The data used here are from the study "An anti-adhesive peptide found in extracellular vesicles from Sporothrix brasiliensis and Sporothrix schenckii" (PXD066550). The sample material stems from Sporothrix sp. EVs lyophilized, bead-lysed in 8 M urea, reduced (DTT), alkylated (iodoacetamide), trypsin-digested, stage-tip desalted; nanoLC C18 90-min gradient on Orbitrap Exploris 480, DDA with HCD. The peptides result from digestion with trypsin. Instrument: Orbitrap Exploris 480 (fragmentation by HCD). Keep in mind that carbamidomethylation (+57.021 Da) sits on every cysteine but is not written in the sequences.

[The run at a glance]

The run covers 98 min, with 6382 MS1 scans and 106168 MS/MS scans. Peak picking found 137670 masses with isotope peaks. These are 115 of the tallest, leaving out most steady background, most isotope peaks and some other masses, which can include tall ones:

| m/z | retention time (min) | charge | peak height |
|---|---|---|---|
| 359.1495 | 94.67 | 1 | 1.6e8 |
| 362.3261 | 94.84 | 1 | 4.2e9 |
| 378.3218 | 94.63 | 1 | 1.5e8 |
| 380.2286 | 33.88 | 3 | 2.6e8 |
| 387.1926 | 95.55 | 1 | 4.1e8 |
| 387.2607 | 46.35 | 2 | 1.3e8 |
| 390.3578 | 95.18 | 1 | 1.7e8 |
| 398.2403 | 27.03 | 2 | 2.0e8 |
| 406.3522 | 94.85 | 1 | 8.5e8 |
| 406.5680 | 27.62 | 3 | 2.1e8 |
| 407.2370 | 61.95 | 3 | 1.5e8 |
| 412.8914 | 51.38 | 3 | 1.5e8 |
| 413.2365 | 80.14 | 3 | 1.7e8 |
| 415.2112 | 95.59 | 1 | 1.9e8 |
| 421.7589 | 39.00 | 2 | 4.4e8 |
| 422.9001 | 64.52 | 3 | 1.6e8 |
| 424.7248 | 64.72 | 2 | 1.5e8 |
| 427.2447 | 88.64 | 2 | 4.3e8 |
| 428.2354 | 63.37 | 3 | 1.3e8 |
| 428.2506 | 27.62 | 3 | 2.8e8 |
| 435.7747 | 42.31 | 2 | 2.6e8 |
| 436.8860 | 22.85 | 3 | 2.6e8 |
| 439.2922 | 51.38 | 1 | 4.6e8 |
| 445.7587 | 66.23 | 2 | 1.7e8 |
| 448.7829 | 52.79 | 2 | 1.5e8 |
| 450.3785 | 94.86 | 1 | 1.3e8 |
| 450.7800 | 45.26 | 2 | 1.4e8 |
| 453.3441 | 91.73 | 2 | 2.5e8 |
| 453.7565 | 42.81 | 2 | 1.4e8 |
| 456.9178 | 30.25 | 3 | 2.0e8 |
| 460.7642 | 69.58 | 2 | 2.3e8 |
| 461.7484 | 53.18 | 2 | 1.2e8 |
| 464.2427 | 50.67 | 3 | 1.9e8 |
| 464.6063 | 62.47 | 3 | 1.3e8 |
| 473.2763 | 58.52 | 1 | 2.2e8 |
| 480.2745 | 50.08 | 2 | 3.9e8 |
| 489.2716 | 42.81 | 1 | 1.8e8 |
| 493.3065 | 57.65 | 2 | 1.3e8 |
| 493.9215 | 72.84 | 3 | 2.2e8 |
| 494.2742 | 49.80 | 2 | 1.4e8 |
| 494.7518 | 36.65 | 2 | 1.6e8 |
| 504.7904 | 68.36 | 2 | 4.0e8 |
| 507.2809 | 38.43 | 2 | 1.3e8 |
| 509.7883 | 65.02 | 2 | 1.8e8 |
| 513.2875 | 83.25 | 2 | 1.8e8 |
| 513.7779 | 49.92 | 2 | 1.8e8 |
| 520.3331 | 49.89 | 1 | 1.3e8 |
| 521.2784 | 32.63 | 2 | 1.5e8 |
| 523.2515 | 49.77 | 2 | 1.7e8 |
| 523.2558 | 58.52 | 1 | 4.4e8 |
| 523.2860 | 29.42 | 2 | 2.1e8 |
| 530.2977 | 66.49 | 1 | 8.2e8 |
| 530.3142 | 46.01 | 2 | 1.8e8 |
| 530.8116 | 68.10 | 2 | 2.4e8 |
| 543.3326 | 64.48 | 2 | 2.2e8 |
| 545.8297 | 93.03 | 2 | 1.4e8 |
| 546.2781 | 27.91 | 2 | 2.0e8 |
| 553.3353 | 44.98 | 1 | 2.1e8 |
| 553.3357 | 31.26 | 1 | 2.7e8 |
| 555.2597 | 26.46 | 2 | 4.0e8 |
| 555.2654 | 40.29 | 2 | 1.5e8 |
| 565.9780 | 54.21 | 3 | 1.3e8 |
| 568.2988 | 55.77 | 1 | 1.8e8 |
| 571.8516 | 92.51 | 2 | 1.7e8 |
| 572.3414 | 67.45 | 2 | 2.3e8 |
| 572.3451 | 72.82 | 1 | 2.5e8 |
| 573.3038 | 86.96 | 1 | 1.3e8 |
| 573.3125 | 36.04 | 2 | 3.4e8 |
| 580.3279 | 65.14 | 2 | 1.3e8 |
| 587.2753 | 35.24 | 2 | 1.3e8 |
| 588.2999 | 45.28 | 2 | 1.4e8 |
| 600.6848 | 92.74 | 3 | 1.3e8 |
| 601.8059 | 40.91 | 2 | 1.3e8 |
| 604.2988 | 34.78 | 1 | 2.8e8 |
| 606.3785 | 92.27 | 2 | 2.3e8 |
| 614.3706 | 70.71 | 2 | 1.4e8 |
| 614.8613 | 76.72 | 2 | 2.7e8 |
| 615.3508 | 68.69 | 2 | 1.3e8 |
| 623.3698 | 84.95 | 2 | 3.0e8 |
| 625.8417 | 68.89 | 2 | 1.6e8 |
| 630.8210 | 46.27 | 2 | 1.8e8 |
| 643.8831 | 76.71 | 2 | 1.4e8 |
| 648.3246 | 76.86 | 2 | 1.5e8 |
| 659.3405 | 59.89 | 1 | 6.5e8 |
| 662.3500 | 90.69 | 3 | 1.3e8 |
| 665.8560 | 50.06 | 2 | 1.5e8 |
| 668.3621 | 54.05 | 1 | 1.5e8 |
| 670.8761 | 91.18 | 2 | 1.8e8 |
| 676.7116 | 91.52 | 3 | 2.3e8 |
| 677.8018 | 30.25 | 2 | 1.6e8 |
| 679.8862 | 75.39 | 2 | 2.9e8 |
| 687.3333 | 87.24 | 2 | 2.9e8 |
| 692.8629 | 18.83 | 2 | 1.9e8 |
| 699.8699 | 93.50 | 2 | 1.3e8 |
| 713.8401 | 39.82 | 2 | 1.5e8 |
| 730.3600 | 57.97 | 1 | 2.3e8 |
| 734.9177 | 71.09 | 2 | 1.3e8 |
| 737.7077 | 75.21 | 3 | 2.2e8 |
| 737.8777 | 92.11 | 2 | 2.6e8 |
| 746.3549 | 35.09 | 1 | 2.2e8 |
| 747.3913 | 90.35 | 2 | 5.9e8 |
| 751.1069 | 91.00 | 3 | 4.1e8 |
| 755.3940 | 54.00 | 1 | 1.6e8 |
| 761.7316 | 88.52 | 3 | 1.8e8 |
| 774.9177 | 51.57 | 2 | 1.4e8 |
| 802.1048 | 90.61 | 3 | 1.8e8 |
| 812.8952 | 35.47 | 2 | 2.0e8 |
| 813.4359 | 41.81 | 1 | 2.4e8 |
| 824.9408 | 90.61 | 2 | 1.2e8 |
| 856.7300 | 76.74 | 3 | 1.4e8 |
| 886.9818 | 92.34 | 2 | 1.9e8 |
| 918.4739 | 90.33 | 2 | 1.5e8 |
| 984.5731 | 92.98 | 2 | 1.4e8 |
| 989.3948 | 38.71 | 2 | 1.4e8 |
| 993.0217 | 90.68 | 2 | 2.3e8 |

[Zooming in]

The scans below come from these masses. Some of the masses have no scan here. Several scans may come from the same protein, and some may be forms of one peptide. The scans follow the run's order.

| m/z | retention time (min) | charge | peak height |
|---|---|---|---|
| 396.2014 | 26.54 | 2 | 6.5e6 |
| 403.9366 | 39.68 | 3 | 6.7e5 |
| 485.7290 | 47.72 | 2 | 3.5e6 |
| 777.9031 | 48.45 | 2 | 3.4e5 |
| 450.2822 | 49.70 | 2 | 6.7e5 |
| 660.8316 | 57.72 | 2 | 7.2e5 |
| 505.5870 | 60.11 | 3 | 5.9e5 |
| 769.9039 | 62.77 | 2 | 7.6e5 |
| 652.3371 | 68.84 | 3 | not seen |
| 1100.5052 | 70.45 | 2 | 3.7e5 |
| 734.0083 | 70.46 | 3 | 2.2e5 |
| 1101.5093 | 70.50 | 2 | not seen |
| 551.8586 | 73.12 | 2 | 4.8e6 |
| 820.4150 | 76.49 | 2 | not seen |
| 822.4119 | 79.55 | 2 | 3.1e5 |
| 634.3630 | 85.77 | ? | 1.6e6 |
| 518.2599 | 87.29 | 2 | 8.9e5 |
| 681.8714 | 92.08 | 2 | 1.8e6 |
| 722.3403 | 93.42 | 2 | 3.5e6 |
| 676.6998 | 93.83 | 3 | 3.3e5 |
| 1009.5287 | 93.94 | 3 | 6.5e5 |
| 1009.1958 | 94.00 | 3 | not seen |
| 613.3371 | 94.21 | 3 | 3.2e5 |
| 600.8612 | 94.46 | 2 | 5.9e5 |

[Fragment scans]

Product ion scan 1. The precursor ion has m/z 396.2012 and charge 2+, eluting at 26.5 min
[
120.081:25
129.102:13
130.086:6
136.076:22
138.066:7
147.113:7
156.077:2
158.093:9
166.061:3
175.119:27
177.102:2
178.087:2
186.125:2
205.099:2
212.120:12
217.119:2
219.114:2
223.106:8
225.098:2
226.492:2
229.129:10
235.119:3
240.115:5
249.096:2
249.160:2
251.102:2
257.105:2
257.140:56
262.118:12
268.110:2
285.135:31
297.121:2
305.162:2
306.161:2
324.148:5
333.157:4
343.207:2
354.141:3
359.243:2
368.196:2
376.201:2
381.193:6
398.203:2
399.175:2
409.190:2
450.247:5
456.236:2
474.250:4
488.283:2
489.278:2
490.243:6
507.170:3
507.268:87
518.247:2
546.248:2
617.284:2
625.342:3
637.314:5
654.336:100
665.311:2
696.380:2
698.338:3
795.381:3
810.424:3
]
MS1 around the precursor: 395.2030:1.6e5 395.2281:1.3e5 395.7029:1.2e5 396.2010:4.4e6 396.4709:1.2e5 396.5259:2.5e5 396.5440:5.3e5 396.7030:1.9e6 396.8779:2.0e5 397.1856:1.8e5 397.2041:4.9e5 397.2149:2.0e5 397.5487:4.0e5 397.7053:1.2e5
Explained peaks: 175.119 y1 +R | 450.247 y4 +GFA | 507.268 y5 +G | 654.336 y6 +F | 285.135 b2 +HF | 399.175 b4 +GG | 546.248 b5 +F | 617.284 b6 +A | 158.093 y1-NH3 | 229.129 y2-NH3 | 376.201 y3-NH3 | 490.243 y5-NH3 | 637.314 y6-NH3 | 324.148 b3-H2O | 257.140 a2 | 177.102 int(FG-CO) | 205.099 int(FG) | 219.114 int(FA) | 262.118 int(FGG) | 333.157 int(GGFA) | 409.190 int(FGGF) | 120.081 imm F
Matches:
* HFGGFAR (prob. 0.99)
Protein: a variant or close relative of sphingolipid C(9)-methyltransferase (MT2, A0ABP0AJV9, Sporothrix eucalyptigena)

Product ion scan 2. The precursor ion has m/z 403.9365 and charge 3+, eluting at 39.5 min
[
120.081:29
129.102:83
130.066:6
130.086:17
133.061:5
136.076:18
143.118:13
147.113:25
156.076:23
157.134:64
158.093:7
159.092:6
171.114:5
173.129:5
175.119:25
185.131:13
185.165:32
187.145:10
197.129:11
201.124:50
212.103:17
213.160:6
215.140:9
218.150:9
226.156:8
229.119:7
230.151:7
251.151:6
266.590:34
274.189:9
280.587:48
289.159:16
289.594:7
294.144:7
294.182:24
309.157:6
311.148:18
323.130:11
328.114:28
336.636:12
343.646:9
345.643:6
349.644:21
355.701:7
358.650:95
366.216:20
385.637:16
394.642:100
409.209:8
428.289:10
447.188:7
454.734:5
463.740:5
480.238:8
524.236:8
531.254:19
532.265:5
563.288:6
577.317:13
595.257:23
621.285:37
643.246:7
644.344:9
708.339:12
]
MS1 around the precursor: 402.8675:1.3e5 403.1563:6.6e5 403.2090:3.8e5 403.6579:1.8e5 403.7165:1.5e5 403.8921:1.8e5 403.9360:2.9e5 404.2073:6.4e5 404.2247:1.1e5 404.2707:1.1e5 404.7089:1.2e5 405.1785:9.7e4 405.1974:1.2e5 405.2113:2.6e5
Explained peaks: 147.113 y1 +K | 218.150 y2 +A | 428.289 y4 +PL | 129.102 y1-H2O | 130.086 y1-NH3 | 201.124 y2-NH3
Matches:
* LKELGLKPLAK (prob. 0.90)
Protein: acetyl-CoA C-acetyltransferase (ERG10, A0ABP0APN8, Sporothrix eucalyptigena)

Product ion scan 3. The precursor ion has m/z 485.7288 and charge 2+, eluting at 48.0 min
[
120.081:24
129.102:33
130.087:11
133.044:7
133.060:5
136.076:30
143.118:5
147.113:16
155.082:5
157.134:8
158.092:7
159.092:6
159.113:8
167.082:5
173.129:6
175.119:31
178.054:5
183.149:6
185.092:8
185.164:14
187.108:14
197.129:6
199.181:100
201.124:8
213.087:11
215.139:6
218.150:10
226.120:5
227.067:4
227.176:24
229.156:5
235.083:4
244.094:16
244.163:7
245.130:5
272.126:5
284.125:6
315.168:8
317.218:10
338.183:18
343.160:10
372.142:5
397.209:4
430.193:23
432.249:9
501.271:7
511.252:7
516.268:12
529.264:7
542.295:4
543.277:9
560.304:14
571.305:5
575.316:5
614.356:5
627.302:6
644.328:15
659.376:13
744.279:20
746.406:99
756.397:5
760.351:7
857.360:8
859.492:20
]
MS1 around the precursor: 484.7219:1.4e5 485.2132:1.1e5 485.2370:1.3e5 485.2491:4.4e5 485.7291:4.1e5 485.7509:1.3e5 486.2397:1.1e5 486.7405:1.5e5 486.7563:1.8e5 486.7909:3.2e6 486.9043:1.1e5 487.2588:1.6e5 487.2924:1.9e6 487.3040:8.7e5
Explained peaks: 175.119 y1 +R | 338.183 y2 +Y | 744.279 y5 +CMD | 857.360 y6 +L | 227.176 b2 +IL | 158.092 y1-NH3 | 199.181 a2 | 133.044 imm C(cam) | 136.076 imm Y
Matches:
* ILCMDYR (prob. 0.95)
Protein: sphingolipid C(9)-methyltransferase (MT2, A0ABP0AJV9, Sporothrix eucalyptigena)

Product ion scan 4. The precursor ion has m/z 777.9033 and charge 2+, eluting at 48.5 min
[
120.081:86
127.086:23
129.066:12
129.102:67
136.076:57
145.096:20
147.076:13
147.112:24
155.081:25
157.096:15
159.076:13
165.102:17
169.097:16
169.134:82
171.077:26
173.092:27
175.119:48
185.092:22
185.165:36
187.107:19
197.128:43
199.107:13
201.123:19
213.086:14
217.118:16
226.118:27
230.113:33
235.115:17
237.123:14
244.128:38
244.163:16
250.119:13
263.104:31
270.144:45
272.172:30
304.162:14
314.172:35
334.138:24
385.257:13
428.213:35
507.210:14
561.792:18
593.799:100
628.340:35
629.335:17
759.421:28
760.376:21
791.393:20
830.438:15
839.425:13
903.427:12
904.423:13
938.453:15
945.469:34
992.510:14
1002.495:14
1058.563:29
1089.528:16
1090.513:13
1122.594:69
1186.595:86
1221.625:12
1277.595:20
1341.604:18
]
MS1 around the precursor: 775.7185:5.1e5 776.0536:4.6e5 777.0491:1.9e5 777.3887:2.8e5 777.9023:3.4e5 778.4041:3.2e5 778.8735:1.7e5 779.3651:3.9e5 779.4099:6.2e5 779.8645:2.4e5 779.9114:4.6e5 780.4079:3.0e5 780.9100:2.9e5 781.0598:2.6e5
Explained peaks: 175.119 y1 +R | 272.172 y2 +P | 385.257 y3 +I | 628.340 y5 +QD | 903.427 y7 +QM[Oxidation] | 1002.495 y8 +V | 1089.528 y9 +S | 1186.595 y10 +P | 593.799 y10++ | 173.092 b2 +TA | 270.144 b3 +P | 1122.594 y10-CH4SO | 155.081 b2-H2O | 145.096 a2 | 904.423 y7 13C
Matches:
* TAPVPSVQM[Oxidation]QDIPR (prob. 0.99)
Protein: histone deacetylase (RPD3, A0ABP0BE37, Sporothrix eucalyptigena)

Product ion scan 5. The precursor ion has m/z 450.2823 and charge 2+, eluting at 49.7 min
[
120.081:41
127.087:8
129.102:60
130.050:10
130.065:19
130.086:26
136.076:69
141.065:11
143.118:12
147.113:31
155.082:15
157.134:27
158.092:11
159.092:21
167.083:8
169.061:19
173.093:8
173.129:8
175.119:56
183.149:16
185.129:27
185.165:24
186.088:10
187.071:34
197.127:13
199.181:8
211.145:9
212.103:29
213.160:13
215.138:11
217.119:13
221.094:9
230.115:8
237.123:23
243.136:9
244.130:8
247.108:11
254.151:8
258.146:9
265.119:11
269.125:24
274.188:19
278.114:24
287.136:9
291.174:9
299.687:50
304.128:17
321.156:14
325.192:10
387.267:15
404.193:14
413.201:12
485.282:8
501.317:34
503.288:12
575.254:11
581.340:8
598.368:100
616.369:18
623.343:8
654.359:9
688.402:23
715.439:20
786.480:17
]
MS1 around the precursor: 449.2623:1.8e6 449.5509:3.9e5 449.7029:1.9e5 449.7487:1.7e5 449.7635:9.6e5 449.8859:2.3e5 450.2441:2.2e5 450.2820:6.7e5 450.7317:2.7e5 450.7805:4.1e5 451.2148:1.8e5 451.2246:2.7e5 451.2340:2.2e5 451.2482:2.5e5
Explained peaks: 147.113 y1 +K | 503.288 y4 +ENL | 616.369 y5 +I | 715.439 y6 +V | 786.480 y7 +A | 185.129 b2 +IA | 129.102 y1-H2O | 130.086 y1-NH3 | 243.136 y4-H2O++ | 299.687 y5-H2O++ | 623.343 b6-NH3 | 157.134 a2
Matches:
* IAVIENLK (prob. 0.99)
Protein: histone deacetylase (RPD3, A0ABP0BE37, Sporothrix eucalyptigena)

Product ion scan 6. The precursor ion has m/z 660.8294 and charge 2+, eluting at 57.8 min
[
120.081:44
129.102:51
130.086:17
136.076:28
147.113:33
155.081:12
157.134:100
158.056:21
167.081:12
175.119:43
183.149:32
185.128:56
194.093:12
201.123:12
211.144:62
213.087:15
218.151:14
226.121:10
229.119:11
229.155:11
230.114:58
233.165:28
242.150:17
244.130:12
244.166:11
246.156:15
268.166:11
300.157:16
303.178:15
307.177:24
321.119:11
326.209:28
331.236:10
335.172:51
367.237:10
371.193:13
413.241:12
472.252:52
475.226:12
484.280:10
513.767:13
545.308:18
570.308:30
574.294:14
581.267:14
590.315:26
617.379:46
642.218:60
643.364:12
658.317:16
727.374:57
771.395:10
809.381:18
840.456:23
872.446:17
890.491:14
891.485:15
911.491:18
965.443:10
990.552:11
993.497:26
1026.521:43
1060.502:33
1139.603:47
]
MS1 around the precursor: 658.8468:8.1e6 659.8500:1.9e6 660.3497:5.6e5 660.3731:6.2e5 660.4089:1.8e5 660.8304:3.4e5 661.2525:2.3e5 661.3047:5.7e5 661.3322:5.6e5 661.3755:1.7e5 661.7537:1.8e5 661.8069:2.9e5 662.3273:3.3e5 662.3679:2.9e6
Explained peaks: nothing assigned
Matches: unknown

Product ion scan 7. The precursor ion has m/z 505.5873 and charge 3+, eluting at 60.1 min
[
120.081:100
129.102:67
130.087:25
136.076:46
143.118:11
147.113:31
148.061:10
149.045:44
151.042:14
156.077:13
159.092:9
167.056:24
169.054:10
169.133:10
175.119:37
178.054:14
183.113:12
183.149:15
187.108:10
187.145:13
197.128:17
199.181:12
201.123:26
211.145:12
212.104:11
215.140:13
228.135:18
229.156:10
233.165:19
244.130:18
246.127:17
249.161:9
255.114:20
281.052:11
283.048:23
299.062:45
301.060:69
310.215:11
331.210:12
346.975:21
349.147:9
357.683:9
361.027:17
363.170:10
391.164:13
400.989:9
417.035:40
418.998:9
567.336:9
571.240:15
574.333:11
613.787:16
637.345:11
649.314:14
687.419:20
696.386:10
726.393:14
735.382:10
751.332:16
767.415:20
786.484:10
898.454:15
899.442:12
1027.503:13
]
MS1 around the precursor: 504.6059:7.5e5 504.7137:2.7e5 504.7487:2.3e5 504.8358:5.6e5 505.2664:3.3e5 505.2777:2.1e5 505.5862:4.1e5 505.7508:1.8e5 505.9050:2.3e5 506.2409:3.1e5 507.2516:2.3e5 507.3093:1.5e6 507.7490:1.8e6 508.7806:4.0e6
Explained peaks: 175.119 y1 +R | 331.210 y3 +GV | 567.336 y5 +HV | 696.386 y6 +E | 767.415 y7 +A | 898.454 y8 +M | 1027.503 y9 +E | 215.140 b2 +IT | 197.128 b2-H2O | 187.145 a2
Matches:
* ITCLEMAEHVGVR (prob. 0.90)
Protein: sphingolipid C(9)-methyltransferase (MT2, A0ABP0AJV9, Sporothrix eucalyptigena)

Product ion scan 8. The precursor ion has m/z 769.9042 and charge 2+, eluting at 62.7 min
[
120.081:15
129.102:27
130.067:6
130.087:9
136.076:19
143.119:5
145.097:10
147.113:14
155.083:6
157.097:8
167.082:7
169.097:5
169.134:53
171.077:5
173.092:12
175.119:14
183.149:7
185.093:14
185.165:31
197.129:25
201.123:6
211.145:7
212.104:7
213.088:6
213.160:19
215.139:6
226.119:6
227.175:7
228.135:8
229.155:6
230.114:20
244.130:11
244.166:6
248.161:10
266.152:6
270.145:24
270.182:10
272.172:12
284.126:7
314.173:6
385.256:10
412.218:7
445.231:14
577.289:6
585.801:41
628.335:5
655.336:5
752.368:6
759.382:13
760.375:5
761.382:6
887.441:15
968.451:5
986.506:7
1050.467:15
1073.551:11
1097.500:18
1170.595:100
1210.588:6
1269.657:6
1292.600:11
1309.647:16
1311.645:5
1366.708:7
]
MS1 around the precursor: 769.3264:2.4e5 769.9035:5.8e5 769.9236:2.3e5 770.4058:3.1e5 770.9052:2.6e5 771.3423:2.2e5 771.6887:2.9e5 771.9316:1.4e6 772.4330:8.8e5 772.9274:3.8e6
Against scan 4, this peptide measures about 16.00 Da lighter. The peaks in common include that scan's b2, b3, y1, y2 and y3. Moved by the same mass, divided by the ion's charge: scan 4's y7 to 887.441, y8 to 986.506, y9 to 1073.551, y10 to 1170.595, y10++ to 585.801.
Explained peaks: 175.119 y1 +R | 272.172 y2 +P | 385.256 y3 +I | 759.382 y6 +MQD | 887.441 y7 +Q | 986.506 y8 +V | 1073.551 y9 +S | 1170.595 y10 +P | 585.801 y10++ | 1269.657 y11 +V | 1366.708 y12 +P | 173.092 b2 +TA | 270.145 b3 +P | 577.289 y10-NH3++ | 155.083 b2-H2O | 145.097 a2 | 412.218 int(PSVQ)
Matches:
* TAPVPSVQMQDIPR (prob. 0.99)
Protein: histone deacetylase (RPD3, A0ABP0BE37, Sporothrix eucalyptigena)

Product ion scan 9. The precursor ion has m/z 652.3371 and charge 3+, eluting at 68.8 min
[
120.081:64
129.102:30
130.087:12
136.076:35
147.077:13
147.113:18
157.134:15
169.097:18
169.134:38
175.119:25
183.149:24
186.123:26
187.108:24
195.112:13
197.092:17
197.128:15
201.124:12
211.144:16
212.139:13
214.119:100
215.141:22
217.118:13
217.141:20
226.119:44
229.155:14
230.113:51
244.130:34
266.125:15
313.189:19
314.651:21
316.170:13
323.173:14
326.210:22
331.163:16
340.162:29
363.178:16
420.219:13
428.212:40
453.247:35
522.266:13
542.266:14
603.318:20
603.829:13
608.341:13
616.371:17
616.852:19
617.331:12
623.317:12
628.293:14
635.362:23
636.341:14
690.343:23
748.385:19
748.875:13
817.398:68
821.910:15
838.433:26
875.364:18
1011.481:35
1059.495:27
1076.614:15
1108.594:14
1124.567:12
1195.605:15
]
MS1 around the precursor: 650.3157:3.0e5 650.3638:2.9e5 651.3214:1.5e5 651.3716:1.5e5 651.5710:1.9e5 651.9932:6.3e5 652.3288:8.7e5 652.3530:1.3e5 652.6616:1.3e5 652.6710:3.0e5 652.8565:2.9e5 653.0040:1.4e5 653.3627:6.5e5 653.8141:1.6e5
Explained peaks: 175.119 y1 +R | 817.398 y8 | 1011.481 y10 +GH | 1124.567 y11 +I | 1195.605 y12 +A | 748.385 y16++ | 821.910 y17++ +F | 214.119 b2 +VN | 313.189 b3 +V | 197.092 b2-NH3 | 186.123 a2 | 226.119 int(GSV-H2O) | 244.130 int(GSV) | 120.081 imm F
Matches:
* VNVFGGSVAIGHPLGCSGAR (prob. 0.90)
Protein: acetyl-CoA C-acetyltransferase (ERG10, A0ABP0APN8, Sporothrix eucalyptigena)

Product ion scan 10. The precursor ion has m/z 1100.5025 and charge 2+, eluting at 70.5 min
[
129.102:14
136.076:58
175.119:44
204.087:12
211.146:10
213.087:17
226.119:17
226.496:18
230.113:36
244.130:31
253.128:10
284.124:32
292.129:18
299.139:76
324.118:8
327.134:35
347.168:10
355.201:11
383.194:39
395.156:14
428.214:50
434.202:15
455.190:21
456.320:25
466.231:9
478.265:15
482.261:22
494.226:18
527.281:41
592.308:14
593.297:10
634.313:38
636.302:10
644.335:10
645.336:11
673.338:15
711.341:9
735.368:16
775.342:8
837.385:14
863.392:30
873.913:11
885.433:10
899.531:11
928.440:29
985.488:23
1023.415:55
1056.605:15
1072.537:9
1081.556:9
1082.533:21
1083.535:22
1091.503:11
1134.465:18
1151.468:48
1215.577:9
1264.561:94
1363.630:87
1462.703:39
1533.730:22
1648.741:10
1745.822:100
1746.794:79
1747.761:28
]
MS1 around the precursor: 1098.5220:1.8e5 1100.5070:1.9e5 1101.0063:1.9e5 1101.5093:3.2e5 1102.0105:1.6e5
Explained peaks: 175.119 y1 +R | 347.168 y3 +GD | 434.202 y4 +S | 634.313 y6 +SL | 863.392 y9 +GGD | 1023.415 y10 +C | 1151.468 y11 +Q | 1264.561 y12 +L | 1363.630 y13 +V | 1462.703 y14 +V | 1533.730 y15 +A | 1648.741 y16 +D | 1745.822 y17 +P | 327.134 b2 +YY | 455.190 b3 +Q | 837.385 b7 | 1134.465 y11-NH3 | 928.440 y18-H2O++ | 299.139 a2 | 1091.503 precursor-H2O++ | 213.087 int(PD) | 226.119 int(QP) | 284.124 int(PDA) | 292.129 int(YQ) | 383.194 int(PDAV) | 482.261 int(PDAVV) | 136.076 imm Y
Matches:
* YYQPDAVVLQCGGDSLSGDR (prob. 0.99)
Protein: histone deacetylase (RPD3, A0ABP0BE37, Sporothrix eucalyptigena)

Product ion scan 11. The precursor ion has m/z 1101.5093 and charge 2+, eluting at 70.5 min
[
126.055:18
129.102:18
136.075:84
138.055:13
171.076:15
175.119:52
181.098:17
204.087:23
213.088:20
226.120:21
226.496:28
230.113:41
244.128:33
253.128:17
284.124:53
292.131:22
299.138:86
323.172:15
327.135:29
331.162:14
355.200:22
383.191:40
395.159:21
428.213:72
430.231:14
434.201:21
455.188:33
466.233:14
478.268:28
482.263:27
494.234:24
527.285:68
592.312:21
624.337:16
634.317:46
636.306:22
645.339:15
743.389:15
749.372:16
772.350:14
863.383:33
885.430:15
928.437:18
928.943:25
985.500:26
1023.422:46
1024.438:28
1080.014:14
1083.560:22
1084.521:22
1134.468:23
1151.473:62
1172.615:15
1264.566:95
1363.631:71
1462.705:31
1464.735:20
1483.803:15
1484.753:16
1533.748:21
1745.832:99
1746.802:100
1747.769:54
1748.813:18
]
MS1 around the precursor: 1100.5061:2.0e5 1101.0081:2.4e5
Explained peaks: 175.119 y1 +R | 434.201 y4 +SGD | 634.317 y6 +SL | 863.383 y9 +GGD | 1023.422 y10 +C | 1151.473 y11 +Q | 1264.566 y12 +L | 1363.631 y13 +V | 1462.705 y14 +V | 1533.748 y15 +A | 1745.832 y17 +PD | 327.135 b2 +YY | 455.188 b3 +Q | 1134.468 y11-NH3 | 928.437 y18-H2O++ | 928.943 y18-NH3++ | 1748.813 b16-H2O | 299.138 a2 | 213.088 int(PD) | 226.120 int(QP) | 284.124 int(PDA) | 292.131 int(YQ) | 383.191 int(PDAV) | 482.263 int(PDAVV) | 136.075 imm Y
Matches:
* YYQPDAVVLQCGGDSLSGDR selected as M+2 (prob. 0.99)
Protein: histone deacetylase (RPD3, A0ABP0BE37, Sporothrix eucalyptigena)

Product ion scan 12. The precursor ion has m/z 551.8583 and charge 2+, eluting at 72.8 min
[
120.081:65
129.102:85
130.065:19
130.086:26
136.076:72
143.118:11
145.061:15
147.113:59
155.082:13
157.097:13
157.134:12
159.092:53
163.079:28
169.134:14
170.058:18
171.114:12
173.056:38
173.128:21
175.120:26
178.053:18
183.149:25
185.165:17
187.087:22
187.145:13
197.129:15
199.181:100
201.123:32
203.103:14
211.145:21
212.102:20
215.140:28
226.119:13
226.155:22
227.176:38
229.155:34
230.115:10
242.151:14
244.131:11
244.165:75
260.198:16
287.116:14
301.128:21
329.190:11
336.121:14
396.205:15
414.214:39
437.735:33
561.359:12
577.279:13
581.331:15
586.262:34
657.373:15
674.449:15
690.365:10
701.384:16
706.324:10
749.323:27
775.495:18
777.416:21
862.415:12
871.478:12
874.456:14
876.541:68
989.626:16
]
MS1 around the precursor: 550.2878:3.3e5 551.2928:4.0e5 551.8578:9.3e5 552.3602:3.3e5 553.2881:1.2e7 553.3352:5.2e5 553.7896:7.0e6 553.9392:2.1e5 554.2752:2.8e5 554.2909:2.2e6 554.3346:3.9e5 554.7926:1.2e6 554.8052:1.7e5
Explained peaks: 147.113 y1 +K | 260.198 y2 +L | 561.359 y5 +TTV | 674.449 y6 +L | 775.495 y7 +T | 876.541 y8 +T | 989.626 y9 +L | 227.176 b2 +IL | 129.102 y1-H2O | 130.086 y1-NH3 | 199.181 a2
Matches:
* ILTTLTTVLK (prob. 0.99)
Protein: acetyl-CoA C-acetyltransferase (ERG10, A0ABP0APN8, Sporothrix eucalyptigena)

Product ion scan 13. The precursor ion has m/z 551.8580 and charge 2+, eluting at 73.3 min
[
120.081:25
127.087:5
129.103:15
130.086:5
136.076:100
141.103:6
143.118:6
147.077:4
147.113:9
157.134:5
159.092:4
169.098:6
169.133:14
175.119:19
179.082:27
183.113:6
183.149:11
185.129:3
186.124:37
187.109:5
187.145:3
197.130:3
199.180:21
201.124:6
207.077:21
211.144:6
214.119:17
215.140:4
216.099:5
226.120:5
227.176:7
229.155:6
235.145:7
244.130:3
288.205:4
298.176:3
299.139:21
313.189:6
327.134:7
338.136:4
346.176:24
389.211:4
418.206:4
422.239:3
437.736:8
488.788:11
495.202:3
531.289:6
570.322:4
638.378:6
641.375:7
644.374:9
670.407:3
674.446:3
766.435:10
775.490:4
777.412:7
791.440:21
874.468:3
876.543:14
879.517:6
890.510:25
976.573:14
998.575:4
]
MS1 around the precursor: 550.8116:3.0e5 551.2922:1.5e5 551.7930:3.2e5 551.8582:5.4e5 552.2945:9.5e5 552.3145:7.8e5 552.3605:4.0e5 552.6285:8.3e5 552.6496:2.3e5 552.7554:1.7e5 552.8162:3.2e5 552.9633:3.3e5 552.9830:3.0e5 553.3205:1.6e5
The same precursor as scan 12. Shared peaks include that scan's b2, y1, y6, y7 and y8.
Explained peaks: 147.113 y1 +K | 674.446 y6 | 775.490 y7 +T | 876.543 y8 +T | 227.176 b2 +IL | 129.103 y1-H2O | 130.086 y1-NH3 | 199.180 a2
Matches:
* ILTTLTTVLK (prob. 0.90)
Protein: acetyl-CoA C-acetyltransferase (ERG10, A0ABP0APN8, Sporothrix eucalyptigena)
Another precursor seems to contribute: NVVFLLQDR (2+), giving 175.119 y1 | 214.119 b2 | 313.189 b3 | 418.206 y3 | 531.289 y4 | 644.374 y5 | 791.440 y6 | 890.510 y7

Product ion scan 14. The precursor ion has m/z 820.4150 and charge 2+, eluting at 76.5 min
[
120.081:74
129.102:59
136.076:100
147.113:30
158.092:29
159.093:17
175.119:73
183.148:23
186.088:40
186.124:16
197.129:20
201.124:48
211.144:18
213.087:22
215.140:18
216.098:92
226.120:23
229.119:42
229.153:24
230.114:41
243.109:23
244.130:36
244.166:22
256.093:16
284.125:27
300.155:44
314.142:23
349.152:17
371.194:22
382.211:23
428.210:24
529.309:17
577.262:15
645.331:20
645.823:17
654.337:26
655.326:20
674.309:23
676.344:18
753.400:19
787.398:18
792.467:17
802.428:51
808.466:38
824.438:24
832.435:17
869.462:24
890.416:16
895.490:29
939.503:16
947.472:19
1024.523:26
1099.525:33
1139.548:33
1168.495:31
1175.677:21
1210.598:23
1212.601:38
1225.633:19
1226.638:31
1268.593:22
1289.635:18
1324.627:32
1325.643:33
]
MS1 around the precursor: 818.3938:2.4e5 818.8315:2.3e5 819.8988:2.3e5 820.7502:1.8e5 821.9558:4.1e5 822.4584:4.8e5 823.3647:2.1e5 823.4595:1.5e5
Explained peaks: 147.113 y1 +K | 808.466 y8 | 939.503 y9 +M | 1099.525 y10 +C | 1212.601 y11 +L | 428.210 b5 | 129.102 y1-H2O | 654.337 y12-H2O++ | 216.098 a3
Matches:
* GAN[Deamidated]ALLCMPAGPEPLK (prob. 0.70)
* GANALLCMPAGPEPLK selected as M+1 (prob. 0.05)
* another sequence or form (prob. 0.25)
The 1 Da shift has two readings: isotope or deamidation.
Protein: MoaB/Mog domain-containing protein (SEUCBS140593_006827, A0ABP0C8G1, Sporothrix eucalyptigena), if the peptide is right

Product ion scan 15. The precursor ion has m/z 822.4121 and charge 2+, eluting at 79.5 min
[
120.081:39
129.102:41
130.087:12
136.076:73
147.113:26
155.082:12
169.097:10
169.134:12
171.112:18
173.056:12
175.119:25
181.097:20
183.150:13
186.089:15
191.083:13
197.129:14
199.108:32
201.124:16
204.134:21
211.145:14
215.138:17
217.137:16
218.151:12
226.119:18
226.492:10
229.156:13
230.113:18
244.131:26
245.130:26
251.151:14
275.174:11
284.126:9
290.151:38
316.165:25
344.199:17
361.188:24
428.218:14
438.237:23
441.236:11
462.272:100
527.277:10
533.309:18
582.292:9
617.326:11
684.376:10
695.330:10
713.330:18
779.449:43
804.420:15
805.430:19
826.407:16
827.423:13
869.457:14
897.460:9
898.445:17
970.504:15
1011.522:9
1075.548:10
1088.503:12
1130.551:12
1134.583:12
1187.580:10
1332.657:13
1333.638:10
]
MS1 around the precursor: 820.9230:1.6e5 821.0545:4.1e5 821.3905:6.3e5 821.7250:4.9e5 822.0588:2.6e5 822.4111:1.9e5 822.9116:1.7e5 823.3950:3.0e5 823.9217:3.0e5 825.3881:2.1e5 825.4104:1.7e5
Explained peaks: 147.113 y1 +K | 617.326 y5 | 199.108 b2 +PT | 441.236 b4 +IE | 129.102 y1-H2O | 130.087 y1-NH3 | 244.131 y2-NH3 | 181.097 b2-H2O | 171.112 a2
Matches:
* PTIEESLEQLQDNK (prob. 0.60)
* another sequence or form (prob. 0.40)
Protein: sphingolipid C(9)-methyltransferase (MT2, A0ABP0AJV9, Sporothrix eucalyptigena), if the peptide is right

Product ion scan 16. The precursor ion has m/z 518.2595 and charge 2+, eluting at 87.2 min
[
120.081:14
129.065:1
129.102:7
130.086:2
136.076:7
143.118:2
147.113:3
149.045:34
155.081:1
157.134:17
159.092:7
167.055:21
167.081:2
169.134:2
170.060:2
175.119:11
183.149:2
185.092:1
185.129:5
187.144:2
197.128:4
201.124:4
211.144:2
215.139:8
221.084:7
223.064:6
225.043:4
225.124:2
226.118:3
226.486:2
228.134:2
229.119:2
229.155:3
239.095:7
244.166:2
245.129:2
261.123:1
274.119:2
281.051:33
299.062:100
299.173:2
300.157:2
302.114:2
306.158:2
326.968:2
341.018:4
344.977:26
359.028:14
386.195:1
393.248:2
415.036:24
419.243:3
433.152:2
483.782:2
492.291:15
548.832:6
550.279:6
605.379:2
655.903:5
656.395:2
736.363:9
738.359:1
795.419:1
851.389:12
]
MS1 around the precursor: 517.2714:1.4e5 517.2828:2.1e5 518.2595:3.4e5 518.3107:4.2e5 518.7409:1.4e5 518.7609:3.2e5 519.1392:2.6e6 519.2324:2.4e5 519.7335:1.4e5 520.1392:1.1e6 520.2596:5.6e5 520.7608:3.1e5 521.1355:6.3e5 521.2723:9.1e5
Explained peaks: 175.119 y1 +R | 306.158 y2 +M | 419.243 y3 +L | 550.279 y4 +M | 736.363 y5 +W | 851.389 y6 +D | 185.129 b2 +AL | 300.157 b3 +D | 157.134 a2 | 159.092 imm W
Matches:
* ALDWMLMR (prob. 0.99)
Protein: a variant or close relative of Acyl-CoA dehydrogenase (SEUCBS140593_004746, A0ABP0BQV4, Sporothrix eucalyptigena)

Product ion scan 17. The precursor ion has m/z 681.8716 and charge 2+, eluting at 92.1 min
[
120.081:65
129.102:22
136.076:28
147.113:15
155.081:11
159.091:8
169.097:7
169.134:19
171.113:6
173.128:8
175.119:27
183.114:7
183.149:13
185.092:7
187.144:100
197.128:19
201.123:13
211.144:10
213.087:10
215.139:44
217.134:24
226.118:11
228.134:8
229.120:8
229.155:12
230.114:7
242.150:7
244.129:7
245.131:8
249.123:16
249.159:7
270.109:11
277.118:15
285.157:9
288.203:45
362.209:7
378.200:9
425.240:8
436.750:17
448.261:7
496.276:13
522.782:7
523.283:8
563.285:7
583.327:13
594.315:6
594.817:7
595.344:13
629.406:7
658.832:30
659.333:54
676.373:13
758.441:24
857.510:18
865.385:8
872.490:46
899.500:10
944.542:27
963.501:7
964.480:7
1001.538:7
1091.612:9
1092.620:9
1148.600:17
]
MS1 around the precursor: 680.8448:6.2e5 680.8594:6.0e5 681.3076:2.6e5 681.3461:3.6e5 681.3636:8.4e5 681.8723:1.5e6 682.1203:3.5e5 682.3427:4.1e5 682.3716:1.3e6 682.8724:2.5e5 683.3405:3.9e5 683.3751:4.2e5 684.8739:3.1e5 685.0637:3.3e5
Explained peaks: 147.113 y1 +K | 448.261 y4 +AVM | 563.285 y5 +D | 676.373 y6 +I | 872.490 y8 +PV | 436.750 y8++ | 1001.538 y9 +E | 1148.600 y10 +F | 215.139 b2 +TI | 362.209 b3 +F | 129.102 y1-H2O | 659.333 y6-NH3 | 197.128 b2-H2O | 187.144 a2 | 425.240 int(PVID) | 496.276 int(PVIDA) | 595.344 int(PVIDAV) | 120.081 imm F
Matches:
* TIFEPVIDAVMK (prob. 0.99)
Protein: histone deacetylase (RPD3, A0ABP0BE37, Sporothrix eucalyptigena)

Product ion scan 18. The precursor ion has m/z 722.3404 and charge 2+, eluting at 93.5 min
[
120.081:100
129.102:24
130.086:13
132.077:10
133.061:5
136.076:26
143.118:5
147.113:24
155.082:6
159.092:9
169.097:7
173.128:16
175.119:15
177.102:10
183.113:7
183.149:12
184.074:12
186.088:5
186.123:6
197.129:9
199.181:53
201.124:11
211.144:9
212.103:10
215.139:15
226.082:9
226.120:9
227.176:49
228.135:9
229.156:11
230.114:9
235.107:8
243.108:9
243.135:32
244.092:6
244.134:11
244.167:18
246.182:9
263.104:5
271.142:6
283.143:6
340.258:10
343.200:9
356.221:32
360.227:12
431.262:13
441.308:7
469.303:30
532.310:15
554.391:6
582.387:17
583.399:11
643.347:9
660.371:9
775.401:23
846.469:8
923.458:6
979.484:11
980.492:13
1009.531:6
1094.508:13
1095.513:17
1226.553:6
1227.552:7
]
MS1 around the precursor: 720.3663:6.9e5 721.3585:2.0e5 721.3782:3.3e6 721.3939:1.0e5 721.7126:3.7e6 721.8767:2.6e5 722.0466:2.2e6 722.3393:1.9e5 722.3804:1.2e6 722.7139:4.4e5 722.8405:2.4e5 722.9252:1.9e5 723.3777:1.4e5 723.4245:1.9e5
Explained peaks: 175.119 y1 +R | 846.469 y7 | 1009.531 y8 +Y | 120.081 imm F | 136.076 imm Y | 159.092 imm W
Matches:
* GDDFYAWFLGPR (prob. 0.90)
Protein: sphingolipid C(9)-methyltransferase (MT2, A0ABP0AJV9, Sporothrix eucalyptigena)

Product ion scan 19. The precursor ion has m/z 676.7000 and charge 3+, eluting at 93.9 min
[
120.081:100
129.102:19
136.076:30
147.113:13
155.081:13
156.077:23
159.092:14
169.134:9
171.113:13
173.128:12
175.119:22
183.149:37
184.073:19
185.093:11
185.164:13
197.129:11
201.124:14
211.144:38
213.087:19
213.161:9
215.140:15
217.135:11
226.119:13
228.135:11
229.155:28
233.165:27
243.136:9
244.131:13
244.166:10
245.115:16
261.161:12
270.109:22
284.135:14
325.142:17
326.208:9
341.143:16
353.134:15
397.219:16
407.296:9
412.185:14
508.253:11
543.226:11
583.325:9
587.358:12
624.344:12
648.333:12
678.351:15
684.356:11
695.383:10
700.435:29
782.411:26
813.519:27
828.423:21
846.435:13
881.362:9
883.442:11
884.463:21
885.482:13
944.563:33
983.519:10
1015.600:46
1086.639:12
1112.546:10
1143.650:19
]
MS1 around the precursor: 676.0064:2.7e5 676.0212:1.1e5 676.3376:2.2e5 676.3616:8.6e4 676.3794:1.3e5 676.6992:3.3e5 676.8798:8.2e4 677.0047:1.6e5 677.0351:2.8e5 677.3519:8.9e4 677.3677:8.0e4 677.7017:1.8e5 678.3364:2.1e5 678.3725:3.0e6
Explained peaks: 156.077 y1 +H | 284.135 y3 +GA | 397.219 y4 +L | 624.344 y6 +VQ | 695.383 y7 +A | 782.411 y8 +S | 846.435 b9 | 508.253 y5-NH3 | 678.351 y7-NH3 | 828.423 b9-H2O | 171.113 a2 | 226.119 int(VGS-H2O) | 244.131 int(VGS) | 120.081 imm F
Matches:
* TPVGSFLGSLSSLSAVQLGAH (prob. 0.90)
Protein: acetyl-CoA C-acetyltransferase (ERG10, A0ABP0APN8, Sporothrix eucalyptigena)

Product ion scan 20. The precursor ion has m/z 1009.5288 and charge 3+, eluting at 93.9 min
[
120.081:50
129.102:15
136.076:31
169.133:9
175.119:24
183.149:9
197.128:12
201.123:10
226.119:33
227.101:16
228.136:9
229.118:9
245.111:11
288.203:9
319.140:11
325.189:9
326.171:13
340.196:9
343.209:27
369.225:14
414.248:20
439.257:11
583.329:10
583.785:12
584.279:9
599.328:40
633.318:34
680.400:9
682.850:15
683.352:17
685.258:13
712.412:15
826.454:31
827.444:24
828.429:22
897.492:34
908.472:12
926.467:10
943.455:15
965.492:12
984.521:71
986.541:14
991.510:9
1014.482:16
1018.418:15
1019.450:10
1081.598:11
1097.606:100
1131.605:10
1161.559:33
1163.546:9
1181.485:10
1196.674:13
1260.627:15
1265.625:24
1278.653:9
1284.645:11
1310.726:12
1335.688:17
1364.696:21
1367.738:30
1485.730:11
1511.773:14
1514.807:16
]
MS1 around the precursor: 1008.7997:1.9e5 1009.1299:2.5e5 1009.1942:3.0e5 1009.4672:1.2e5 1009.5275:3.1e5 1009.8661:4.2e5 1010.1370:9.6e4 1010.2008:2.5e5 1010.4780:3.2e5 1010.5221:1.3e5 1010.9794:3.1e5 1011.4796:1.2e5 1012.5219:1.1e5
Explained peaks: 175.119 y1 +R | 343.209 y3 +PA | 414.248 y4 +A | 599.328 y6 +GQ | 712.412 y7 +I | 826.454 y8 +N | 897.492 y9 +A | 984.521 y10 +S | 1097.606 y11 +L | 1196.674 y12 +V | 1310.726 y13 +N | 1367.738 y14 +G | 1514.807 y15 +F | 197.128 b2 +VP | 326.171 b3 +E | 439.257 b4 +I | 908.472 b8 | 1265.625 b11 +VEE | 633.318 b11++ | 1364.696 b12 +V | 682.850 b12++ | 1511.773 b13 +F | 169.133 a2 | 201.123 int(LS) | 227.101 int(PE) | 228.136 int(NI) | 229.118 int(VE) | 319.140 int(FGN) | 120.081 imm F | 683.352 b12++ 13C
Matches:
* VPEIKPEDVEEVFFGNVLSANIGQAPAR selected as M+1 (prob. 0.50)
* VPEIKPEDVEEVFFGNVLSANLGQAPAR selected as M+1 (prob. 0.50)
The I/L forms fit the peaks equally well.
Protein: acetyl-CoA C-acetyltransferase (ERG10, A0ABP0APN8, Sporothrix eucalyptigena)

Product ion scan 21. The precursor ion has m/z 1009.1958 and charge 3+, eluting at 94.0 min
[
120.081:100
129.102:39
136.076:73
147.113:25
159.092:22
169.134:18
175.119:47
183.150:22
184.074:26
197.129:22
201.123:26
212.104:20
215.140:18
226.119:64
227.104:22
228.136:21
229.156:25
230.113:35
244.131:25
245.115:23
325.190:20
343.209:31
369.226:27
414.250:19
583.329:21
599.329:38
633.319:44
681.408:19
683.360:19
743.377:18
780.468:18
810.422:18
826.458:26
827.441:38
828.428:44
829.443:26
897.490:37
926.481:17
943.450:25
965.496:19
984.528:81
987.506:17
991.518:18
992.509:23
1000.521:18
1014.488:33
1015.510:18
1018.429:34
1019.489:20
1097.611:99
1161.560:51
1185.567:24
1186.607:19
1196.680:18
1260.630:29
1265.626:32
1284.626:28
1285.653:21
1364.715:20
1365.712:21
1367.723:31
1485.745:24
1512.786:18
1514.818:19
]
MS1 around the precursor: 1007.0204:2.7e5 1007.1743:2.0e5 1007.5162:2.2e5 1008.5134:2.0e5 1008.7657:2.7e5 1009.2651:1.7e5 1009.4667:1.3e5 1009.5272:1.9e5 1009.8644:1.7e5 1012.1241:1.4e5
Explained peaks: nothing assigned
Matches: no confident match

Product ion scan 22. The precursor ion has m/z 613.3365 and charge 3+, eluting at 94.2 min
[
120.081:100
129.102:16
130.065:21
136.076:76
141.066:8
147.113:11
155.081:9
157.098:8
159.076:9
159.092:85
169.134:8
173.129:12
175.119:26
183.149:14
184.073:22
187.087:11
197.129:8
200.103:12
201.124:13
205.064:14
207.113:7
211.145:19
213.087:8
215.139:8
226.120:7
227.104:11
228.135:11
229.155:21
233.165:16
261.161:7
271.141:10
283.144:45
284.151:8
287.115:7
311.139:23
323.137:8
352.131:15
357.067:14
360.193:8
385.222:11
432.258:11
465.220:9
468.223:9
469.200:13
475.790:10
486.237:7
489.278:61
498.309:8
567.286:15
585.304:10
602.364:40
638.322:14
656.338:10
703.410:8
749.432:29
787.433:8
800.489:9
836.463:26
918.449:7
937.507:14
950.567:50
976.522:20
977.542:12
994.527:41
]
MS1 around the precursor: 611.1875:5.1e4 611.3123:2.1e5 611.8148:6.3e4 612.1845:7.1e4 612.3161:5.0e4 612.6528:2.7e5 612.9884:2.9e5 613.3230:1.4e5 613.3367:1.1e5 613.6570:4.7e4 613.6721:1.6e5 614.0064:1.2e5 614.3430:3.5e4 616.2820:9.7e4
Explained peaks: 147.113 y1 +K | 385.222 y3 +HT | 498.309 y4 +L | 950.567 y8 | 475.790 y8++ | 311.139 b2 +YF | 129.102 y1-H2O | 283.144 a2 | 352.131 int(FGM[Oxidation]) | 465.220 int(LFGM[Oxidation]) | 120.081 imm F | 136.076 imm Y
Matches:
* YFLFGM[Oxidation]IPELLLHTK (prob. 0.90)
Protein: sphingolipid C(9)-methyltransferase (MT2, A0ABP0AJV9, Sporothrix eucalyptigena)

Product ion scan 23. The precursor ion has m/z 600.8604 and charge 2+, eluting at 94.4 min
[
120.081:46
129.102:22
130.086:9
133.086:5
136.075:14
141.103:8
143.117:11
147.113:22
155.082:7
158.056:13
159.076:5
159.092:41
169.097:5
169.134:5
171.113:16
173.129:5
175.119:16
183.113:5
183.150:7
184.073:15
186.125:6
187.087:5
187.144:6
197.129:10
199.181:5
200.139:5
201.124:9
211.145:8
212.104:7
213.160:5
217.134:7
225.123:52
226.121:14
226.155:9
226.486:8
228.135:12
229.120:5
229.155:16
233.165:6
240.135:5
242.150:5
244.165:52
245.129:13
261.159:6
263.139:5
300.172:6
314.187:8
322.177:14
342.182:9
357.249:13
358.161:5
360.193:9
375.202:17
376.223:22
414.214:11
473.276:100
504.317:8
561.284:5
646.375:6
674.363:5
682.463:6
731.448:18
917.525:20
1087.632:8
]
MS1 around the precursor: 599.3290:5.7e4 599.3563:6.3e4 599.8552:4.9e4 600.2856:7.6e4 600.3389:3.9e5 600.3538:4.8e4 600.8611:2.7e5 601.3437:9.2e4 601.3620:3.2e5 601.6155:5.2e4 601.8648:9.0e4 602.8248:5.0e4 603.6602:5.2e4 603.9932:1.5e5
Explained peaks: 147.113 y1 +K | 244.165 y2 +P | 357.249 y3 +L | 504.317 y4 +F | 731.448 y6 +NL | 917.525 y7 +W | 1087.632 y9 +GL | 171.113 b2 +LG | 129.102 y1-H2O | 130.086 y1-NH3 | 226.155 y2-H2O | 143.117 a2 | 375.202 int(NLF) | 414.214 int(LWN) | 561.284 int(WNLF) | 120.081 imm F | 159.092 imm W
Matches:
* LGLWNLFLPK (prob. 0.99)
Protein: Acyl-CoA dehydrogenase (SEUCBS140593_004746, A0ABP0BQV4, Sporothrix eucalyptigena)

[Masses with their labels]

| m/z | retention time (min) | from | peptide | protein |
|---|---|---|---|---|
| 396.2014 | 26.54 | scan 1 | HFGGFAR | a variant or close relative of MT2 |
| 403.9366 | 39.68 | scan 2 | LKELGLKPLAK | ERG10 |
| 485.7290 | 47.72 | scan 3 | ILCMDYR | MT2 |
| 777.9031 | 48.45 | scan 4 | TAPVPSVQM[Oxidation]QDIPR | RPD3 |
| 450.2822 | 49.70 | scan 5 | IAVIENLK | RPD3 |
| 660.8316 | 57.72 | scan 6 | unknown | - |
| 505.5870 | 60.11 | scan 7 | ITCLEMAEHVGVR | MT2 |
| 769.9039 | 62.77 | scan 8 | TAPVPSVQMQDIPR | RPD3 |
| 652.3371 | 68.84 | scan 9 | VNVFGGSVAIGHPLGCSGAR | ERG10 |
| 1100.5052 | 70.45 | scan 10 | YYQPDAVVLQCGGDSLSGDR | RPD3 |
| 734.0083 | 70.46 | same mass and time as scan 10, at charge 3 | YYQPDAVVLQCGGDSLSGDR | RPD3 |
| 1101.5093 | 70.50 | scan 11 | YYQPDAVVLQCGGDSLSGDR selected as M+2 | RPD3 |
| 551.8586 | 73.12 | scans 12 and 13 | ILTTLTTVLK | ERG10 |
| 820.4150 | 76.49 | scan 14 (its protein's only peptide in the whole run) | GAN[Deamidated]ALLCMPAGPEPLK (uncertain) | MoaB/Mog domain-containing protein (A0ABP0C8G1), if the peptide is right (rests on one peptide) |
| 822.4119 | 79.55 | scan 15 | PTIEESLEQLQDNK (uncertain) | MT2, if the peptide is right |
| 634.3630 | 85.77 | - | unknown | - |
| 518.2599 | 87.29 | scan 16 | ALDWMLMR | a variant or close relative of Acyl-CoA dehydrogenase (A0ABP0BQV4) |
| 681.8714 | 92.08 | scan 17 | TIFEPVIDAVMK | RPD3 |
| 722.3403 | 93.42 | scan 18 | GDDFYAWFLGPR | MT2 |
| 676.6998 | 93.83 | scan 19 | TPVGSFLGSLSSLSAVQLGAH | ERG10 |
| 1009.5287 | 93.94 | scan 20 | VPEIKPEDVEEVFFGNVLSANIGQAPAR selected as M+1 (I or L uncertain) | ERG10 |
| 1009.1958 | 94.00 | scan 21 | unknown | - |
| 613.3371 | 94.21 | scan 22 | YFLFGM[Oxidation]IPELLLHTK | MT2 |
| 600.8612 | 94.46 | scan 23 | LGLWNLFLPK | Acyl-CoA dehydrogenase (A0ABP0BQV4) |

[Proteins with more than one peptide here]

- Scans 1, 3, 7, 18 and 22: 5 peptides of sphingolipid C(9)-methyltransferase (MT2, A0ABP0AJV9, Sporothrix eucalyptigena) or of its close relatives. Scan 15 may belong here too.
- Scans 2, 9, 12, 13, 19 and 20: 5 peptides of acetyl-CoA C-acetyltransferase (ERG10, A0ABP0APN8, Sporothrix eucalyptigena). These scans cover residues 15-35, 44-71, 269-279 and 342-371 of its 398 residues.
- Scans 4, 5, 8, 10, 11 and 17: 4 peptides of histone deacetylase (RPD3, A0ABP0BE37, Sporothrix eucalyptigena). These scans cover residues 253-284, 378-385 and 387-400 of its 822 residues.
- Scans 16 and 23: 2 peptides of Acyl-CoA dehydrogenase (SEUCBS140593_004746, A0ABP0BQV4, Sporothrix eucalyptigena) or of its close relatives.